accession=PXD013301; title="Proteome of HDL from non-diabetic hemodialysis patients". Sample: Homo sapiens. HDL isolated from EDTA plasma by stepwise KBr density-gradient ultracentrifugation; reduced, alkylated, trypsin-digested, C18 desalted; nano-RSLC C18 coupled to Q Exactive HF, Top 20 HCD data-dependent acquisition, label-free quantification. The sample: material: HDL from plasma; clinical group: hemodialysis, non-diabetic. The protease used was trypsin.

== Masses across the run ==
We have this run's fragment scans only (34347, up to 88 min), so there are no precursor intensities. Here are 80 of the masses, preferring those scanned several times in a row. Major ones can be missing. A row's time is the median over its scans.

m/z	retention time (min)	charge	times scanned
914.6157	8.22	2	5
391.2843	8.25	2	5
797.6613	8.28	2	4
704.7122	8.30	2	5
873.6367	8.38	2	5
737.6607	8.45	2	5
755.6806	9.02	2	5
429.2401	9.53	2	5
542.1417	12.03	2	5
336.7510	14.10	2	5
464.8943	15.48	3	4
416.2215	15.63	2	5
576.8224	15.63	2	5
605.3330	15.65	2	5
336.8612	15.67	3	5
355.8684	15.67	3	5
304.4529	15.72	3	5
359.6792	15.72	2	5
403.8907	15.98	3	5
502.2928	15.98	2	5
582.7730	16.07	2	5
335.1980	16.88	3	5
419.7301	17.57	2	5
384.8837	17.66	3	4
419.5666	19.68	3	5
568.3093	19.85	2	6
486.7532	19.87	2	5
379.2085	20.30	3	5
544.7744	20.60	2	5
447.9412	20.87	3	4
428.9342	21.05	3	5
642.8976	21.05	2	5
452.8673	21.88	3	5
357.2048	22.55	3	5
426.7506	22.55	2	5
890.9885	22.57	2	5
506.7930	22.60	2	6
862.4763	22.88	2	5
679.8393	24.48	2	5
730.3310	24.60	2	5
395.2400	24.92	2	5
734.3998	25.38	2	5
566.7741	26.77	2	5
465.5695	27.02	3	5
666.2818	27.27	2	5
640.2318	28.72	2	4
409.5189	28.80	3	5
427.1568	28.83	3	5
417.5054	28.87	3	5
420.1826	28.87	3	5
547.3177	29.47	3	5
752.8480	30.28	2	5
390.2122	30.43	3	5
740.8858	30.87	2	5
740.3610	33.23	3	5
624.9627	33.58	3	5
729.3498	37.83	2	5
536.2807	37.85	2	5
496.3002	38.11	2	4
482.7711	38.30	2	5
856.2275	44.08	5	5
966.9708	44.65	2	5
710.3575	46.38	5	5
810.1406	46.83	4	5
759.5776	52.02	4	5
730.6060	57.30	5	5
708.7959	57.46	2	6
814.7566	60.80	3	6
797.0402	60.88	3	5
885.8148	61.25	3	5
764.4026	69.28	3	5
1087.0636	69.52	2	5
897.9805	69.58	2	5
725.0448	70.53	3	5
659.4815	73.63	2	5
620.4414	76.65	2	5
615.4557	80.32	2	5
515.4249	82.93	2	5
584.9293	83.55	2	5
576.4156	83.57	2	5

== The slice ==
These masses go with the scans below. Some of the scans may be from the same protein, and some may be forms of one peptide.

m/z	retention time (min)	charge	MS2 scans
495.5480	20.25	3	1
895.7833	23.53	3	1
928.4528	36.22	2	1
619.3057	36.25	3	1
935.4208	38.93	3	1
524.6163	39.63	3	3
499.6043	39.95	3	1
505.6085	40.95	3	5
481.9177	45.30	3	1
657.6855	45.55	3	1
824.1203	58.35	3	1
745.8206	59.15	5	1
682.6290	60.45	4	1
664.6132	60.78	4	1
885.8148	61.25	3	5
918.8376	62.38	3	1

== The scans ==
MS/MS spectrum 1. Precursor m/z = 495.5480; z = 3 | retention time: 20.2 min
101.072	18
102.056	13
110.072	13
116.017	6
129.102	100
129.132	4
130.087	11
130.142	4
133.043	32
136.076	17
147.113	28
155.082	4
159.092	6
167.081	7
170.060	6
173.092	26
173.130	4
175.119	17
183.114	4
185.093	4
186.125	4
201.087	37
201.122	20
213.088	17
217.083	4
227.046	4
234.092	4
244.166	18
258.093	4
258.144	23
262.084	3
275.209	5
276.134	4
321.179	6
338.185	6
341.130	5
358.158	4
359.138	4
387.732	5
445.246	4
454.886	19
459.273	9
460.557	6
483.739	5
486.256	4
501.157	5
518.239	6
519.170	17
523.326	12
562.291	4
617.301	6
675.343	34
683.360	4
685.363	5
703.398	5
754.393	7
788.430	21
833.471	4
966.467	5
Assignment: C[Carbamidomethyl]PTC[Carbamidomethyl]PDAC[Carbamidomethyl]TFKK
Estimated probability: 99%
Protein: Integrin beta-3 (ITGB3, P05106)
Ions assigned: y1-H2O+ at 129.102; a1+ at 133.043; y1+ at 147.113; b4+ at 519.170; y4+ at 523.326; y1-NH3+ at 130.087; y6+ at 754.393; b4-H2O+ at 501.157; b3-H2O+ at 341.130; y2+ at 275.209; y8++ at 483.739; y8+ at 966.467; y5+ at 683.360; b3+ at 359.138; b2+ at 258.093

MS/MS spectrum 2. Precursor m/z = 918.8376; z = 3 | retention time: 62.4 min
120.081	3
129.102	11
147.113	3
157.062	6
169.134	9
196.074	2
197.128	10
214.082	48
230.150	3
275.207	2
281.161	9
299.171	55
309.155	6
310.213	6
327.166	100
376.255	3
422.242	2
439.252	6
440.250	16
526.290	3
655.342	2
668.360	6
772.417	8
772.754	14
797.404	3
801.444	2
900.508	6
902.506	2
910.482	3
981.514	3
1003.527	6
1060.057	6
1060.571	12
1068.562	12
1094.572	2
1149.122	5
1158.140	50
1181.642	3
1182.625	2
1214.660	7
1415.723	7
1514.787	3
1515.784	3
Assignment: [Formyl]-QGLLPVLESFKVSFLSALEEYTKK
Estimated probability: 90%
Protein: Apolipoprotein A-I (APOA1, P02647)
Ions assigned: b3+ at 327.166; a3+ at 299.171; y20++ at 1158.140; b2+ at 214.082; b4+ at 440.250; y9+ at 1068.562; y1-H2O+ at 129.102; internal PV at 197.128; internal PV-CO at 169.134; y12+ at 1415.723; y21++ at 1214.660; y18++ at 1060.057; internal LPV at 310.213; b3-H2O+ at 309.155; y5+ at 668.360; b1+ at 157.062; internal PVLE at 439.252; y17++ at 1003.527; y20-H2O++ at 1149.122; y3+ at 376.255; internal PVLES at 526.290; immonium F at 120.081; y13+ isotope at 1515.784; y13+ at 1514.787; y8+ at 981.514; y6+ at 797.404; y7+ at 910.482; internal TK at 230.150; y1+ at 147.113; y10+ at 1181.642; y2+ at 275.207; b10-H2O+ at 1094.572; b4-H2O+ at 422.242; b2-H2O+ at 196.074

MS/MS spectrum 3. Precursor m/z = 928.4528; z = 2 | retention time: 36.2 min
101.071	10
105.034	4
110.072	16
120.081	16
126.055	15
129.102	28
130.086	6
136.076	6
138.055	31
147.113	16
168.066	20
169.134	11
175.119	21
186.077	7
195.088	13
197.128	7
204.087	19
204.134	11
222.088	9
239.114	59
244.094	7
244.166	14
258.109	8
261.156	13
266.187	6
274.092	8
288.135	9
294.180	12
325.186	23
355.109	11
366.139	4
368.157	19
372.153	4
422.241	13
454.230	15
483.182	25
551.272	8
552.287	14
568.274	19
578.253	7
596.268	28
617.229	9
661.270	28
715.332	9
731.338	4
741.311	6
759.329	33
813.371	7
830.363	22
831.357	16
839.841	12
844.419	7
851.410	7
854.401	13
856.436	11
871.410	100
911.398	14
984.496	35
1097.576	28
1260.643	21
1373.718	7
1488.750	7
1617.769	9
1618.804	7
Assignment: THEDLYIIPIPNC[Carbamidomethyl]DR
Estimated probability: 99%
Protein: Insulin-like growth factor-binding protein 4 (IGFBP4, P22692)
Ions assigned: y7+ at 871.410; b2+ at 239.114; y8+ at 984.496; b6+ at 759.329; b5+ at 596.268; y9+ at 1097.576; y5+ at 661.270; b4+ at 483.182; internal IPN at 325.186; y10+ at 1260.643; y1+ at 175.119; b3+ at 368.157; a5+ at 568.274; immonium H at 110.072; internal PIPN at 422.241; b7-H2O+ at 854.401; y12+ at 1488.750; y11+ at 1373.718; b5-H2O+ at 578.253; immonium Y at 136.076; b6-H2O+ at 741.311; a6+ at 731.338

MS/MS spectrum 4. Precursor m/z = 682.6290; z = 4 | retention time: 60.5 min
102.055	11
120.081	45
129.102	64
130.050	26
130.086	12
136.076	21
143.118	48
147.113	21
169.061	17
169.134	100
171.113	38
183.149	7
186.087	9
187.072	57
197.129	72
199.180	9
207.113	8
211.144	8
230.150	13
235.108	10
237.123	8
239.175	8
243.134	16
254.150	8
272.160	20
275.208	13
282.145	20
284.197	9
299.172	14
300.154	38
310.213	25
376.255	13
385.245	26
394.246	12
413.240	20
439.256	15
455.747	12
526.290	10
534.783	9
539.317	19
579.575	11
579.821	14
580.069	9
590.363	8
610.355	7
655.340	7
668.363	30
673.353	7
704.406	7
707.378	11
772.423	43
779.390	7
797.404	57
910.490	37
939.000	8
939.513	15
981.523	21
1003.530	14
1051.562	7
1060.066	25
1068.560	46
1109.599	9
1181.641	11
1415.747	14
Relative to scan 2, this peptide measures about 27.00 Da lighter. The peaks in common include that scan's y6+, y7+, y8+, y9+, y10+, y12+, y17++ and y18++. Moved by the same mass: scan 2's b2+ to 187.072, b3+ to 300.154, b4+ to 413.240.
Assignment: Q[Deamidated]GLLPVLESFKVSFLSALEEYTKK
Estimated probability: 75%
Runners-up: QGLLPVLESFKVSFLSALEEYTKK as its M+1 isotope [25%]
Deamidation and a 13C precursor both add about 1 Da.
Protein: Apolipoprotein A-I (APOA1, P02647)
Ions assigned (first sequence): internal PV-CO at 169.134; internal PV at 197.129; y1-H2O+ at 129.102; y6+ at 797.404; b2+ at 187.072; internal GL-CO at 143.118; y9+ at 1068.560; immonium F at 120.081; y20+++ at 772.423; internal GL at 171.113; b3+ at 300.154; y7+ at 910.490; y5+ at 668.363; a4+ at 385.245; internal LPV at 310.213; y18++ at 1060.066; y8+ at 981.523; y1+ at 147.113; immonium Y at 136.076; a3+ at 272.160; b3-H2O+ at 282.145; b4+ at 413.240; y4+ at 539.317; b2-H2O+ at 169.061; internal LE at 243.134; internal PVLE at 439.256; y17++ at 1003.530; y12+ at 1415.747; y2+ at 275.208; y3+ at 376.255; internal TK at 230.150; y7++ at 455.747; y1-NH3+ at 130.086; a1+ at 102.055; y10+ at 1181.641; internal SF at 235.108; internal PVLES at 526.290; y9++ at 534.783; internal GLL at 284.197; y19++ at 1109.599; y16++ at 939.000; internal LP at 211.144; internal SF-CO at 207.113; y18-NH3++ at 1051.562; internal PVLESF at 673.353; y6-H2O+ at 779.390; internal LP-CO at 183.149

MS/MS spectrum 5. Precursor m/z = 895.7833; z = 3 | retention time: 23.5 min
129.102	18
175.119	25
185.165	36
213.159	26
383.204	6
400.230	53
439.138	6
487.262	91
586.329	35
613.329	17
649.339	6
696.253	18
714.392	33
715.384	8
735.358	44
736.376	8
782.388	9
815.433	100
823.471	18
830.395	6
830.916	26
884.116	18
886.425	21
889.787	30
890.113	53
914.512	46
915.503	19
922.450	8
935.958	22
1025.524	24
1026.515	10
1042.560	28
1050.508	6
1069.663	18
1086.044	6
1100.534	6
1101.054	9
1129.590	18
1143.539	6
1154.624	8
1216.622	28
Assignment: VLEDRPLSDKGSGDSSQVTQVSPQR
Estimated probability: 99%
Protein: Integrin beta-3 (ITGB3, P05106)
Ions assigned: y7+ at 815.433; y4+ at 487.262; precursor-NH3+++ at 890.113; y3+ at 400.230; y8+ at 914.512; b14++ at 735.358; a2+ at 185.165; y5+ at 586.329; y6+ at 714.392; precursor-H2O+++ at 889.787; y9+ at 1042.560; y11+ at 1216.622; y16++ at 830.916; b2+ at 213.159; y1+ at 175.119; b9+ at 1025.524; b18++ at 935.958; b17++ at 886.425; b7+ at 823.471; y10+ at 1129.590; b5+ at 613.329; b20++ at 1050.508; b12++ at 649.339; y3-NH3+ at 383.204

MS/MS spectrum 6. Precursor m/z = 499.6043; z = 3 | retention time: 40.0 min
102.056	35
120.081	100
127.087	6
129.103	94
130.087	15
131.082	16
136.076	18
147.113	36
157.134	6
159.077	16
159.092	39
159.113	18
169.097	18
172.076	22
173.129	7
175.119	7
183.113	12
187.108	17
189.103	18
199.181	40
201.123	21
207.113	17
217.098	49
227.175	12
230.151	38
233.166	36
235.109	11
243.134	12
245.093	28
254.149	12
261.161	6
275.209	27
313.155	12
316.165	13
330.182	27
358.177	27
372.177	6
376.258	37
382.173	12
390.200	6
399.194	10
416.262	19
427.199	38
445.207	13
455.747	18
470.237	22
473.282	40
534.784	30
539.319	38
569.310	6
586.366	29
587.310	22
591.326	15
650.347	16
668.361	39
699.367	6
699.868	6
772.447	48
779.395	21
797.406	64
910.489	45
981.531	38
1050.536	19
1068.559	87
Against scan 2, this peptide measures about 1257.70 Da lighter. The peaks in common include that scan's y1+, y2+, y3+, y5+, y6+, y7+, y8+ and y9+.
Assignment: VS[Dehydrated]FLSALEEYTKK
Estimated probability: 75%
Protein: Apolipoprotein A-I (APOA1, P02647), if the peptide is right
Ions assigned: immonium F at 120.081; y1-H2O+ at 129.103; y9+ at 1068.559; y6+ at 797.406; internal S[Dehydrated]F at 217.098; y7+ at 910.489; y5+ at 668.361; y8+ at 981.531; internal TK at 230.151; y4+ at 539.319; y3+ at 376.258; y1+ at 147.113; immonium E at 102.056; y9++ at 534.784; y2+ at 275.209; internal S[Dehydrated]FL at 330.182; internal LS at 201.123; y6-H2O+ at 779.395; y9-H2O+ at 1050.536; internal S[Dehydrated]F-CO at 189.103; b2+ at 169.097; immonium Y at 136.076; y7++ at 455.747; internal SA at 159.077; y5-H2O+ at 650.347; internal SA-CO at 131.082; y1-NH3+ at 130.087; y10++ at 591.326; b3+ at 316.165; internal LE at 243.134; internal LS-H2O at 183.113; internal LS-CO at 173.129; y12++ isotope at 699.868; b6-H2O+ at 569.310; y4-H2O++ at 261.161; internal LEE at 372.177; y6-H2O++ at 390.200; y12++ at 699.367

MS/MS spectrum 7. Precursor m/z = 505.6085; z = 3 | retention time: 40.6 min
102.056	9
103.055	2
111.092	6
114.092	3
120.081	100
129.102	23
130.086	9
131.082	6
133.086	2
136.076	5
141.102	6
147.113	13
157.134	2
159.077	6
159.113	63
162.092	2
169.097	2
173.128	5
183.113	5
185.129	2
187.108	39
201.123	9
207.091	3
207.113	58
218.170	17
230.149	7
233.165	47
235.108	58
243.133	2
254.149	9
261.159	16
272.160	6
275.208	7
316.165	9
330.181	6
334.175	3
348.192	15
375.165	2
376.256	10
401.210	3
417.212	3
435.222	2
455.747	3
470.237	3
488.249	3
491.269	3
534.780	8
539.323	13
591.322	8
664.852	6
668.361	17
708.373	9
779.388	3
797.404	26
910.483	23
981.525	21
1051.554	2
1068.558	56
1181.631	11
Against scan 2, this peptide measures about 1239.69 Da lighter. The peaks in common include scan 2's y2+, y3+, y5+, y6+, y7+, y8+, y9+ and y10+.
Assignment: VSFLSALEEYTKK
Estimated probability: 99%
Protein: Apolipoprotein A-I (APOA1, P02647)
Ions assigned: immonium F at 120.081; a2+ at 159.113; internal SF-CO at 207.113; internal SF at 235.108; y9+ at 1068.558; b2+ at 187.108; y6+ at 797.404; y7+ at 910.483; y1-H2O+ at 129.102; y8+ at 981.525; y5+ at 668.361; y4-H2O++ at 261.159; internal SFL at 348.192; y1+ at 147.113; y4+ at 539.323; y10+ at 1181.631; y3+ at 376.256; internal LS at 201.123; internal LSA-H2O at 254.149; y12++ at 708.373; b3-H2O+ at 316.165; immonium E at 102.056; y1-NH3+ at 130.086; y10++ at 591.322; y9++ at 534.780; y2+ at 275.208; internal TK at 230.149; internal SA-CO at 131.082; internal SFL-H2O at 330.181; y11++ at 664.852; internal SA at 159.077; internal LSA at 272.160; internal LS-H2O at 183.113; internal LS-CO at 173.128; immonium Y at 136.076; y6-H2O+ at 779.388; y7++ at 455.747; y8++ at 491.269; b3+ at 334.175; internal AL-CO at 157.134; internal LE at 243.133; internal AL at 185.129; b2-H2O+ at 169.097; internal SFLS at 435.222

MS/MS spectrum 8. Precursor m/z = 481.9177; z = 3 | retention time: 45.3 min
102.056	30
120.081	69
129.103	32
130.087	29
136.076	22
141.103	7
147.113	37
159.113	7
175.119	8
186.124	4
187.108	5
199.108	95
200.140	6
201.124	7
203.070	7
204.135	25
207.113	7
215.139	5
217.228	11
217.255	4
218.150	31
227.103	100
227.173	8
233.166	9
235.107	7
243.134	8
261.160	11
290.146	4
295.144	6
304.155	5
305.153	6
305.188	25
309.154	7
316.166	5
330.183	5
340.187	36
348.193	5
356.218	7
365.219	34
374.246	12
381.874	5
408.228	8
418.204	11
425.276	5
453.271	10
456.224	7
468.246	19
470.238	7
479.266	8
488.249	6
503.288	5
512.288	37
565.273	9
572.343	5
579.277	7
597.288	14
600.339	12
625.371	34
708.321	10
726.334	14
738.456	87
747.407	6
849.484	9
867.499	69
Assignment: no reliable match

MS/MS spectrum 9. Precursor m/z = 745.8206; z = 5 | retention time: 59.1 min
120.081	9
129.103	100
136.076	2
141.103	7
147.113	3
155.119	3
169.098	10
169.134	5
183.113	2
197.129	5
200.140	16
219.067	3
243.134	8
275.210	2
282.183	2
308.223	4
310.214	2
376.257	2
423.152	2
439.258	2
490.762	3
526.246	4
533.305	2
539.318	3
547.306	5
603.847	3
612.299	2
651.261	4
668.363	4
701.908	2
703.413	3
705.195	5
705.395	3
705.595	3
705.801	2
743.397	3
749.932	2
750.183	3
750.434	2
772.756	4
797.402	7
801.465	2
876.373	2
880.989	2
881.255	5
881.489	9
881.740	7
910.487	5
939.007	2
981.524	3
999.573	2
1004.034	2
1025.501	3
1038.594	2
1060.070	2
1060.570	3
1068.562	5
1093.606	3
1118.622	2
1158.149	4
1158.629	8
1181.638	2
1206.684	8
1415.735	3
Assignment: unidentified

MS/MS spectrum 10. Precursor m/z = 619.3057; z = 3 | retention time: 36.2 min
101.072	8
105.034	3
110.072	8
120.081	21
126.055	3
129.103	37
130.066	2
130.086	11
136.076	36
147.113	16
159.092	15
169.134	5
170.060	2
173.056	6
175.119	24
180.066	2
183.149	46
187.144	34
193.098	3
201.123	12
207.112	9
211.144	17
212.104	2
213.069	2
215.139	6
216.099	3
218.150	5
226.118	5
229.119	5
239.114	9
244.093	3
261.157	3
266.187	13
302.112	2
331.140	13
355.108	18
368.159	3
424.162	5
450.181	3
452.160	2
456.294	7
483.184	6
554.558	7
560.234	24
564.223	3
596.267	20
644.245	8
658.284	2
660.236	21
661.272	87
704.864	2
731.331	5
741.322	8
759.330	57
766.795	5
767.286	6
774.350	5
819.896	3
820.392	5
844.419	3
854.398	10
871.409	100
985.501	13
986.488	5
Same neutral mass as scan 3, at another charge and at about the same time. Recurring here: scan 3's b2+, b3+, b4+, b5+, b6+, y1+, y5+ and y7+.
Assignment: THEDLYIIPIPNC[Carbamidomethyl]DR
Estimated probability: 99%
Protein: Insulin-like growth factor-binding protein 4 (IGFBP4, P22692)
Ions assigned: y7+ at 871.409; y5+ at 661.272; b6+ at 759.330; internal IP-CO at 183.149; immonium Y at 136.076; y1+ at 175.119; b5+ at 596.267; internal IP at 211.144; b8+ at 985.501; y5++ at 331.140; internal DL-CO at 201.123; b7-H2O+ at 854.398; b2+ at 239.114; immonium H at 110.072; y5-NH3+ at 644.245; b6-H2O+ at 741.322; b4+ at 483.184; a6+ at 731.331; internal DL at 229.119; y6+ at 774.350; y4+ at 564.223; b3+ at 368.159; y3+ at 450.181; internal PN at 212.104

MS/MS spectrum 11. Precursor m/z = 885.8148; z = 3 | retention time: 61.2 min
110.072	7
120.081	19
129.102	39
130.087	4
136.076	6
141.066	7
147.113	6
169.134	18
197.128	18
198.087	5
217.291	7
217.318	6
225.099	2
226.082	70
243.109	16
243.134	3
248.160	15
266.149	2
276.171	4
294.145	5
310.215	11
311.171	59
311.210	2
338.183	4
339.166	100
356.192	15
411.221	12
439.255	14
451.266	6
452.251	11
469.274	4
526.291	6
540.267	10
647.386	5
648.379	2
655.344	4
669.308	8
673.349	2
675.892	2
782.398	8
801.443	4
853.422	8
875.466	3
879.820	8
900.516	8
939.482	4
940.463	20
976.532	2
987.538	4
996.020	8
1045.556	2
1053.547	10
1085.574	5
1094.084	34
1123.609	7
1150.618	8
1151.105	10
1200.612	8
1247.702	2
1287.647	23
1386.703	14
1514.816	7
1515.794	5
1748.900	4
Assignment: unassigned

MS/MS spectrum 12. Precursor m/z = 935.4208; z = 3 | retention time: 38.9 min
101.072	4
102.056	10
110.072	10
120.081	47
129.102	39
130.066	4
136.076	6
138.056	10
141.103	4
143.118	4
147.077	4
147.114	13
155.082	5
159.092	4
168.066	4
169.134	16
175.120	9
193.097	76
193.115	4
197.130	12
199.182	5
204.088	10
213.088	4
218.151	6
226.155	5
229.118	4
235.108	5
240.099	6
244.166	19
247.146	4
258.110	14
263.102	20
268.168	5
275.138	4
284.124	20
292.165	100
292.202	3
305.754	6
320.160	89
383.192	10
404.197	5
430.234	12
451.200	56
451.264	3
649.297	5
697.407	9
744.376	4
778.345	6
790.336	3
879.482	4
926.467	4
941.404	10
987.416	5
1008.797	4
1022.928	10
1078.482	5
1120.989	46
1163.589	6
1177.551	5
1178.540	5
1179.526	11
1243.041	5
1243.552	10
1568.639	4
Assignment: [Carbamidomethyl]-YVMLPVADQYDC[Carbamidomethyl]ITHYEGSTC[Carbamidomethyl]PK
Estimated probability: 70%
Protein: Haptoglobin-related protein (HPR, P00739), if the peptide is right
Ions assigned: a2+ at 292.165; b2+ at 320.160; a1+ at 193.097; b3+ at 451.200; y19++ at 1120.989; y1-H2O+ at 129.102; y2+ at 244.166; internal PV-CO at 169.134; y1+ at 147.114; internal PV at 197.130; y10+ at 1179.526; y8+ at 941.404; immonium H at 110.072; internal PVAD at 383.192; y21++ isotope at 1243.552; y17++ at 1022.928; immonium E at 102.056; immonium Y at 136.076; y7+ at 778.345; y3+ at 404.197; y21++ at 1243.041; y9+ at 1078.482; y16++ at 987.416; y2-H2O+ at 226.155; internal PVA at 268.168; y6+ at 649.297; immonium Q at 101.072

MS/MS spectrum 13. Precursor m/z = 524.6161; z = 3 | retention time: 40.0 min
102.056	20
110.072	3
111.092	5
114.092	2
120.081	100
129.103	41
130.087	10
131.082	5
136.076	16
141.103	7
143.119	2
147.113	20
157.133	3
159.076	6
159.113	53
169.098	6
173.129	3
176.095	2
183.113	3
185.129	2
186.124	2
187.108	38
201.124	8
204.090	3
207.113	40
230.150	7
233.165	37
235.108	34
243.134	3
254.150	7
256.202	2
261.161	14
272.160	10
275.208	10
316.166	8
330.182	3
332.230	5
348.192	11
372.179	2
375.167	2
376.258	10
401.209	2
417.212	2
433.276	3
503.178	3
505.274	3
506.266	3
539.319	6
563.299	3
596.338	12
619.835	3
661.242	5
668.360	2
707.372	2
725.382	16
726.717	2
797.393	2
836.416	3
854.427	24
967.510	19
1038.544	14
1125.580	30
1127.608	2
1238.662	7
Assignment: VSFLSALEE[Carbamidomethyl]YTKK
Estimated probability: 40%
Runners-up: VSFLSALEEYTK[Carbamidomethyl]K [30%]
Too few site-determining ions to place the modification firmly.
Protein: Apolipoprotein A-I (APOA1, P02647), if the peptide is right
Ions assigned (first sequence): immonium F at 120.081; a2+ at 159.113; y1-H2O+ at 129.103; internal SF-CO at 207.113; b2+ at 187.108; internal SF at 235.108; y9+ at 1125.580; y6+ at 854.427; immonium E at 102.056; y1+ at 147.113; y7+ at 967.510; immonium Y at 136.076; y5+ at 725.382; y8+ at 1038.544; y4-H2O++ at 261.161; internal SFL at 348.192; y3+ at 376.258; internal LSA at 272.160; y2+ at 275.208; y1-NH3+ at 130.087; b3-H2O+ at 316.166; internal LS at 201.124; internal TK at 230.150; internal LSA-H2O at 254.150; y10+ at 1238.662; y4+ at 539.319; internal SA at 159.076; b2-H2O+ at 169.098; internal SA-CO at 131.082; y6-H2O+ at 836.416; internal LS-H2O at 183.113; internal SFL-H2O at 330.182; y9++ at 563.299; internal AL-CO at 157.133; internal LE at 243.134; internal LS-CO at 173.129; y10++ at 619.835; internal AL at 185.129; y5-H2O+ at 707.372

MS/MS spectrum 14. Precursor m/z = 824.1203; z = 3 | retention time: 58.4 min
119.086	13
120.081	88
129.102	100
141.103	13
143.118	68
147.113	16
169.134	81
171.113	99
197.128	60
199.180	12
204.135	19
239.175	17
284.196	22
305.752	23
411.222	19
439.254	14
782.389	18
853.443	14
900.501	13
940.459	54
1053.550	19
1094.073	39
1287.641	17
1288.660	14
Assignment: GLLPVLESFKVSFLSALEEYTK
Estimated probability: 90%
Protein: Apolipoprotein A-I (APOA1, P02647)
Ions assigned: y1-H2O+ at 129.102; b2+ at 171.113; immonium F at 120.081; internal PV-CO at 169.134; a2+ at 143.118; internal PV at 197.128; y8+ at 940.459; y19++ at 1094.073; b3+ at 284.196; y9+ at 1053.550; y3+ at 411.222; y6+ at 782.389; y11+ at 1287.641; y1+ at 147.113; internal PVLE at 439.254

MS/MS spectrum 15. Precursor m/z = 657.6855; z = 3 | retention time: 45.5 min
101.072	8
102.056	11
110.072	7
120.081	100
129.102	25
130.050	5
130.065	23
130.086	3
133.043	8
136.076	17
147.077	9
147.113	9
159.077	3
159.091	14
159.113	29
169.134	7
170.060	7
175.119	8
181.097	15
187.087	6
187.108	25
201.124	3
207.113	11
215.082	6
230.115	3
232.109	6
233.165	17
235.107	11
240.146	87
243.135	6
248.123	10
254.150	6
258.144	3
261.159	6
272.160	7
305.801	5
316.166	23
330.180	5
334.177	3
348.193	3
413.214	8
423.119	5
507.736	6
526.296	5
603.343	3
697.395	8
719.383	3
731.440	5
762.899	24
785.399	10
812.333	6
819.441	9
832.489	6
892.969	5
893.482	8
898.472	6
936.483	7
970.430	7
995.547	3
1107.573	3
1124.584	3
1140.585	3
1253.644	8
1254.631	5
Compared with scan 7, the neutral mass is about 456.23 Da heavier. The peaks in common include scan 7's b2+ and b3+. Moved by the same mass: that scan's y1+ to 603.343 (y5+ here), y2+ to 731.440 (y6+ here), y3+ to 832.489 (y7+ here), y4+ to 995.547 (y8+ here), y5+ to 1124.584 (y9+ here).
Assignment: VSFLSALEEYTKKLNTQ
Estimated probability: 99%
Protein: Apolipoprotein A-I (APOA1, P02647)
Ions assigned: immonium F at 120.081; a2+ at 159.113; b2+ at 187.108; y13++ at 762.899; b3-H2O+ at 316.166; internal FL-CO at 233.165; immonium Y at 136.076; internal SF-CO at 207.113; immonium E at 102.056; internal SF at 235.107; y2+ at 248.123; y1+ at 147.077; y14++ at 819.441; y10+ at 1253.644; immonium Q at 101.072; internal LSA at 272.160; y16++ at 936.483; internal LSA-H2O at 254.150; internal FL at 261.159; y7+ at 832.489; internal LE at 243.135; y15++ at 892.969; y6+ at 731.440; y1-NH3+ at 130.050; internal SFL-H2O at 330.180; y9+ at 1124.584; y5+ at 603.343; b3+ at 334.177; y12++ at 719.383; y8+ at 995.547; internal SFL at 348.193; y2-H2O+ at 230.115; internal SA at 159.077; internal LS at 201.124; y9-NH3+ at 1107.573

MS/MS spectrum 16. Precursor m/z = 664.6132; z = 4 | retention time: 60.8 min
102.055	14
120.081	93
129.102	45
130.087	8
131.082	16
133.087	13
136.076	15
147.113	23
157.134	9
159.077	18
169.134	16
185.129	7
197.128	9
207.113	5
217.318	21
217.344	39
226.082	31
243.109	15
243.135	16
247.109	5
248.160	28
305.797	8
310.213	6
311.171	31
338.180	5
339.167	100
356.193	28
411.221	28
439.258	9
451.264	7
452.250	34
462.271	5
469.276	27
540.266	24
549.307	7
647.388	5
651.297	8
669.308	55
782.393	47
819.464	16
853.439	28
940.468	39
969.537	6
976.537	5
Assignment: no peptide assigned

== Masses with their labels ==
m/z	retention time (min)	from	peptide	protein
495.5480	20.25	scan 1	C[Carbamidomethyl]PTC[Carbamidomethyl]PDAC[Carbamidomethyl]TFKK	ITGB3
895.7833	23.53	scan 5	VLEDRPLSDKGSGDSSQVTQVSPQR	ITGB3
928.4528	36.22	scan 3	THEDLYIIPIPNC[Carbamidomethyl]DR	IGFBP4
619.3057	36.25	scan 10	THEDLYIIPIPNC[Carbamidomethyl]DR	IGFBP4
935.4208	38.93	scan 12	[Carbamidomethyl]-YVMLPVADQYDC[Carbamidomethyl]ITHYEGSTC[Carbamidomethyl]PK (uncertain)	HPR, if the peptide is right
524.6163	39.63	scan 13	VSFLSALEE[Carbamidomethyl]YTKK (only a guess)	APOA1, if the peptide is right
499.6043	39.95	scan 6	VS[Dehydrated]FLSALEEYTKK (uncertain)	APOA1, if the peptide is right
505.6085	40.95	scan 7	VSFLSALEEYTKK	APOA1
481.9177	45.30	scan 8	not assigned	-
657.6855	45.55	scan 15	VSFLSALEEYTKKLNTQ	APOA1
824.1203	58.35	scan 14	GLLPVLESFKVSFLSALEEYTK	APOA1
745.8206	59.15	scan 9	not assigned	-
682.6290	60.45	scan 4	Q[Deamidated]GLLPVLESFKVSFLSALEEYTKK (uncertain)	APOA1
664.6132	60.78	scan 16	not assigned	-
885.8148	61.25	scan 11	not assigned	-
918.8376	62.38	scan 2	[Formyl]-QGLLPVLESFKVSFLSALEEYTKK	APOA1

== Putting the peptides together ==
- Scans 1 and 5: 2 peptides of Integrin beta-3 (ITGB3, P05106). These scans cover residues 89-113 and 627-638 of its 788 residues.
- Scans 2, 4, 7, 14 and 15: 4 peptides of Apolipoprotein A-I (APOA1, P02647). These scans cover residues 240-267 of its 267 residues. Scans 6 and 13 may belong here too.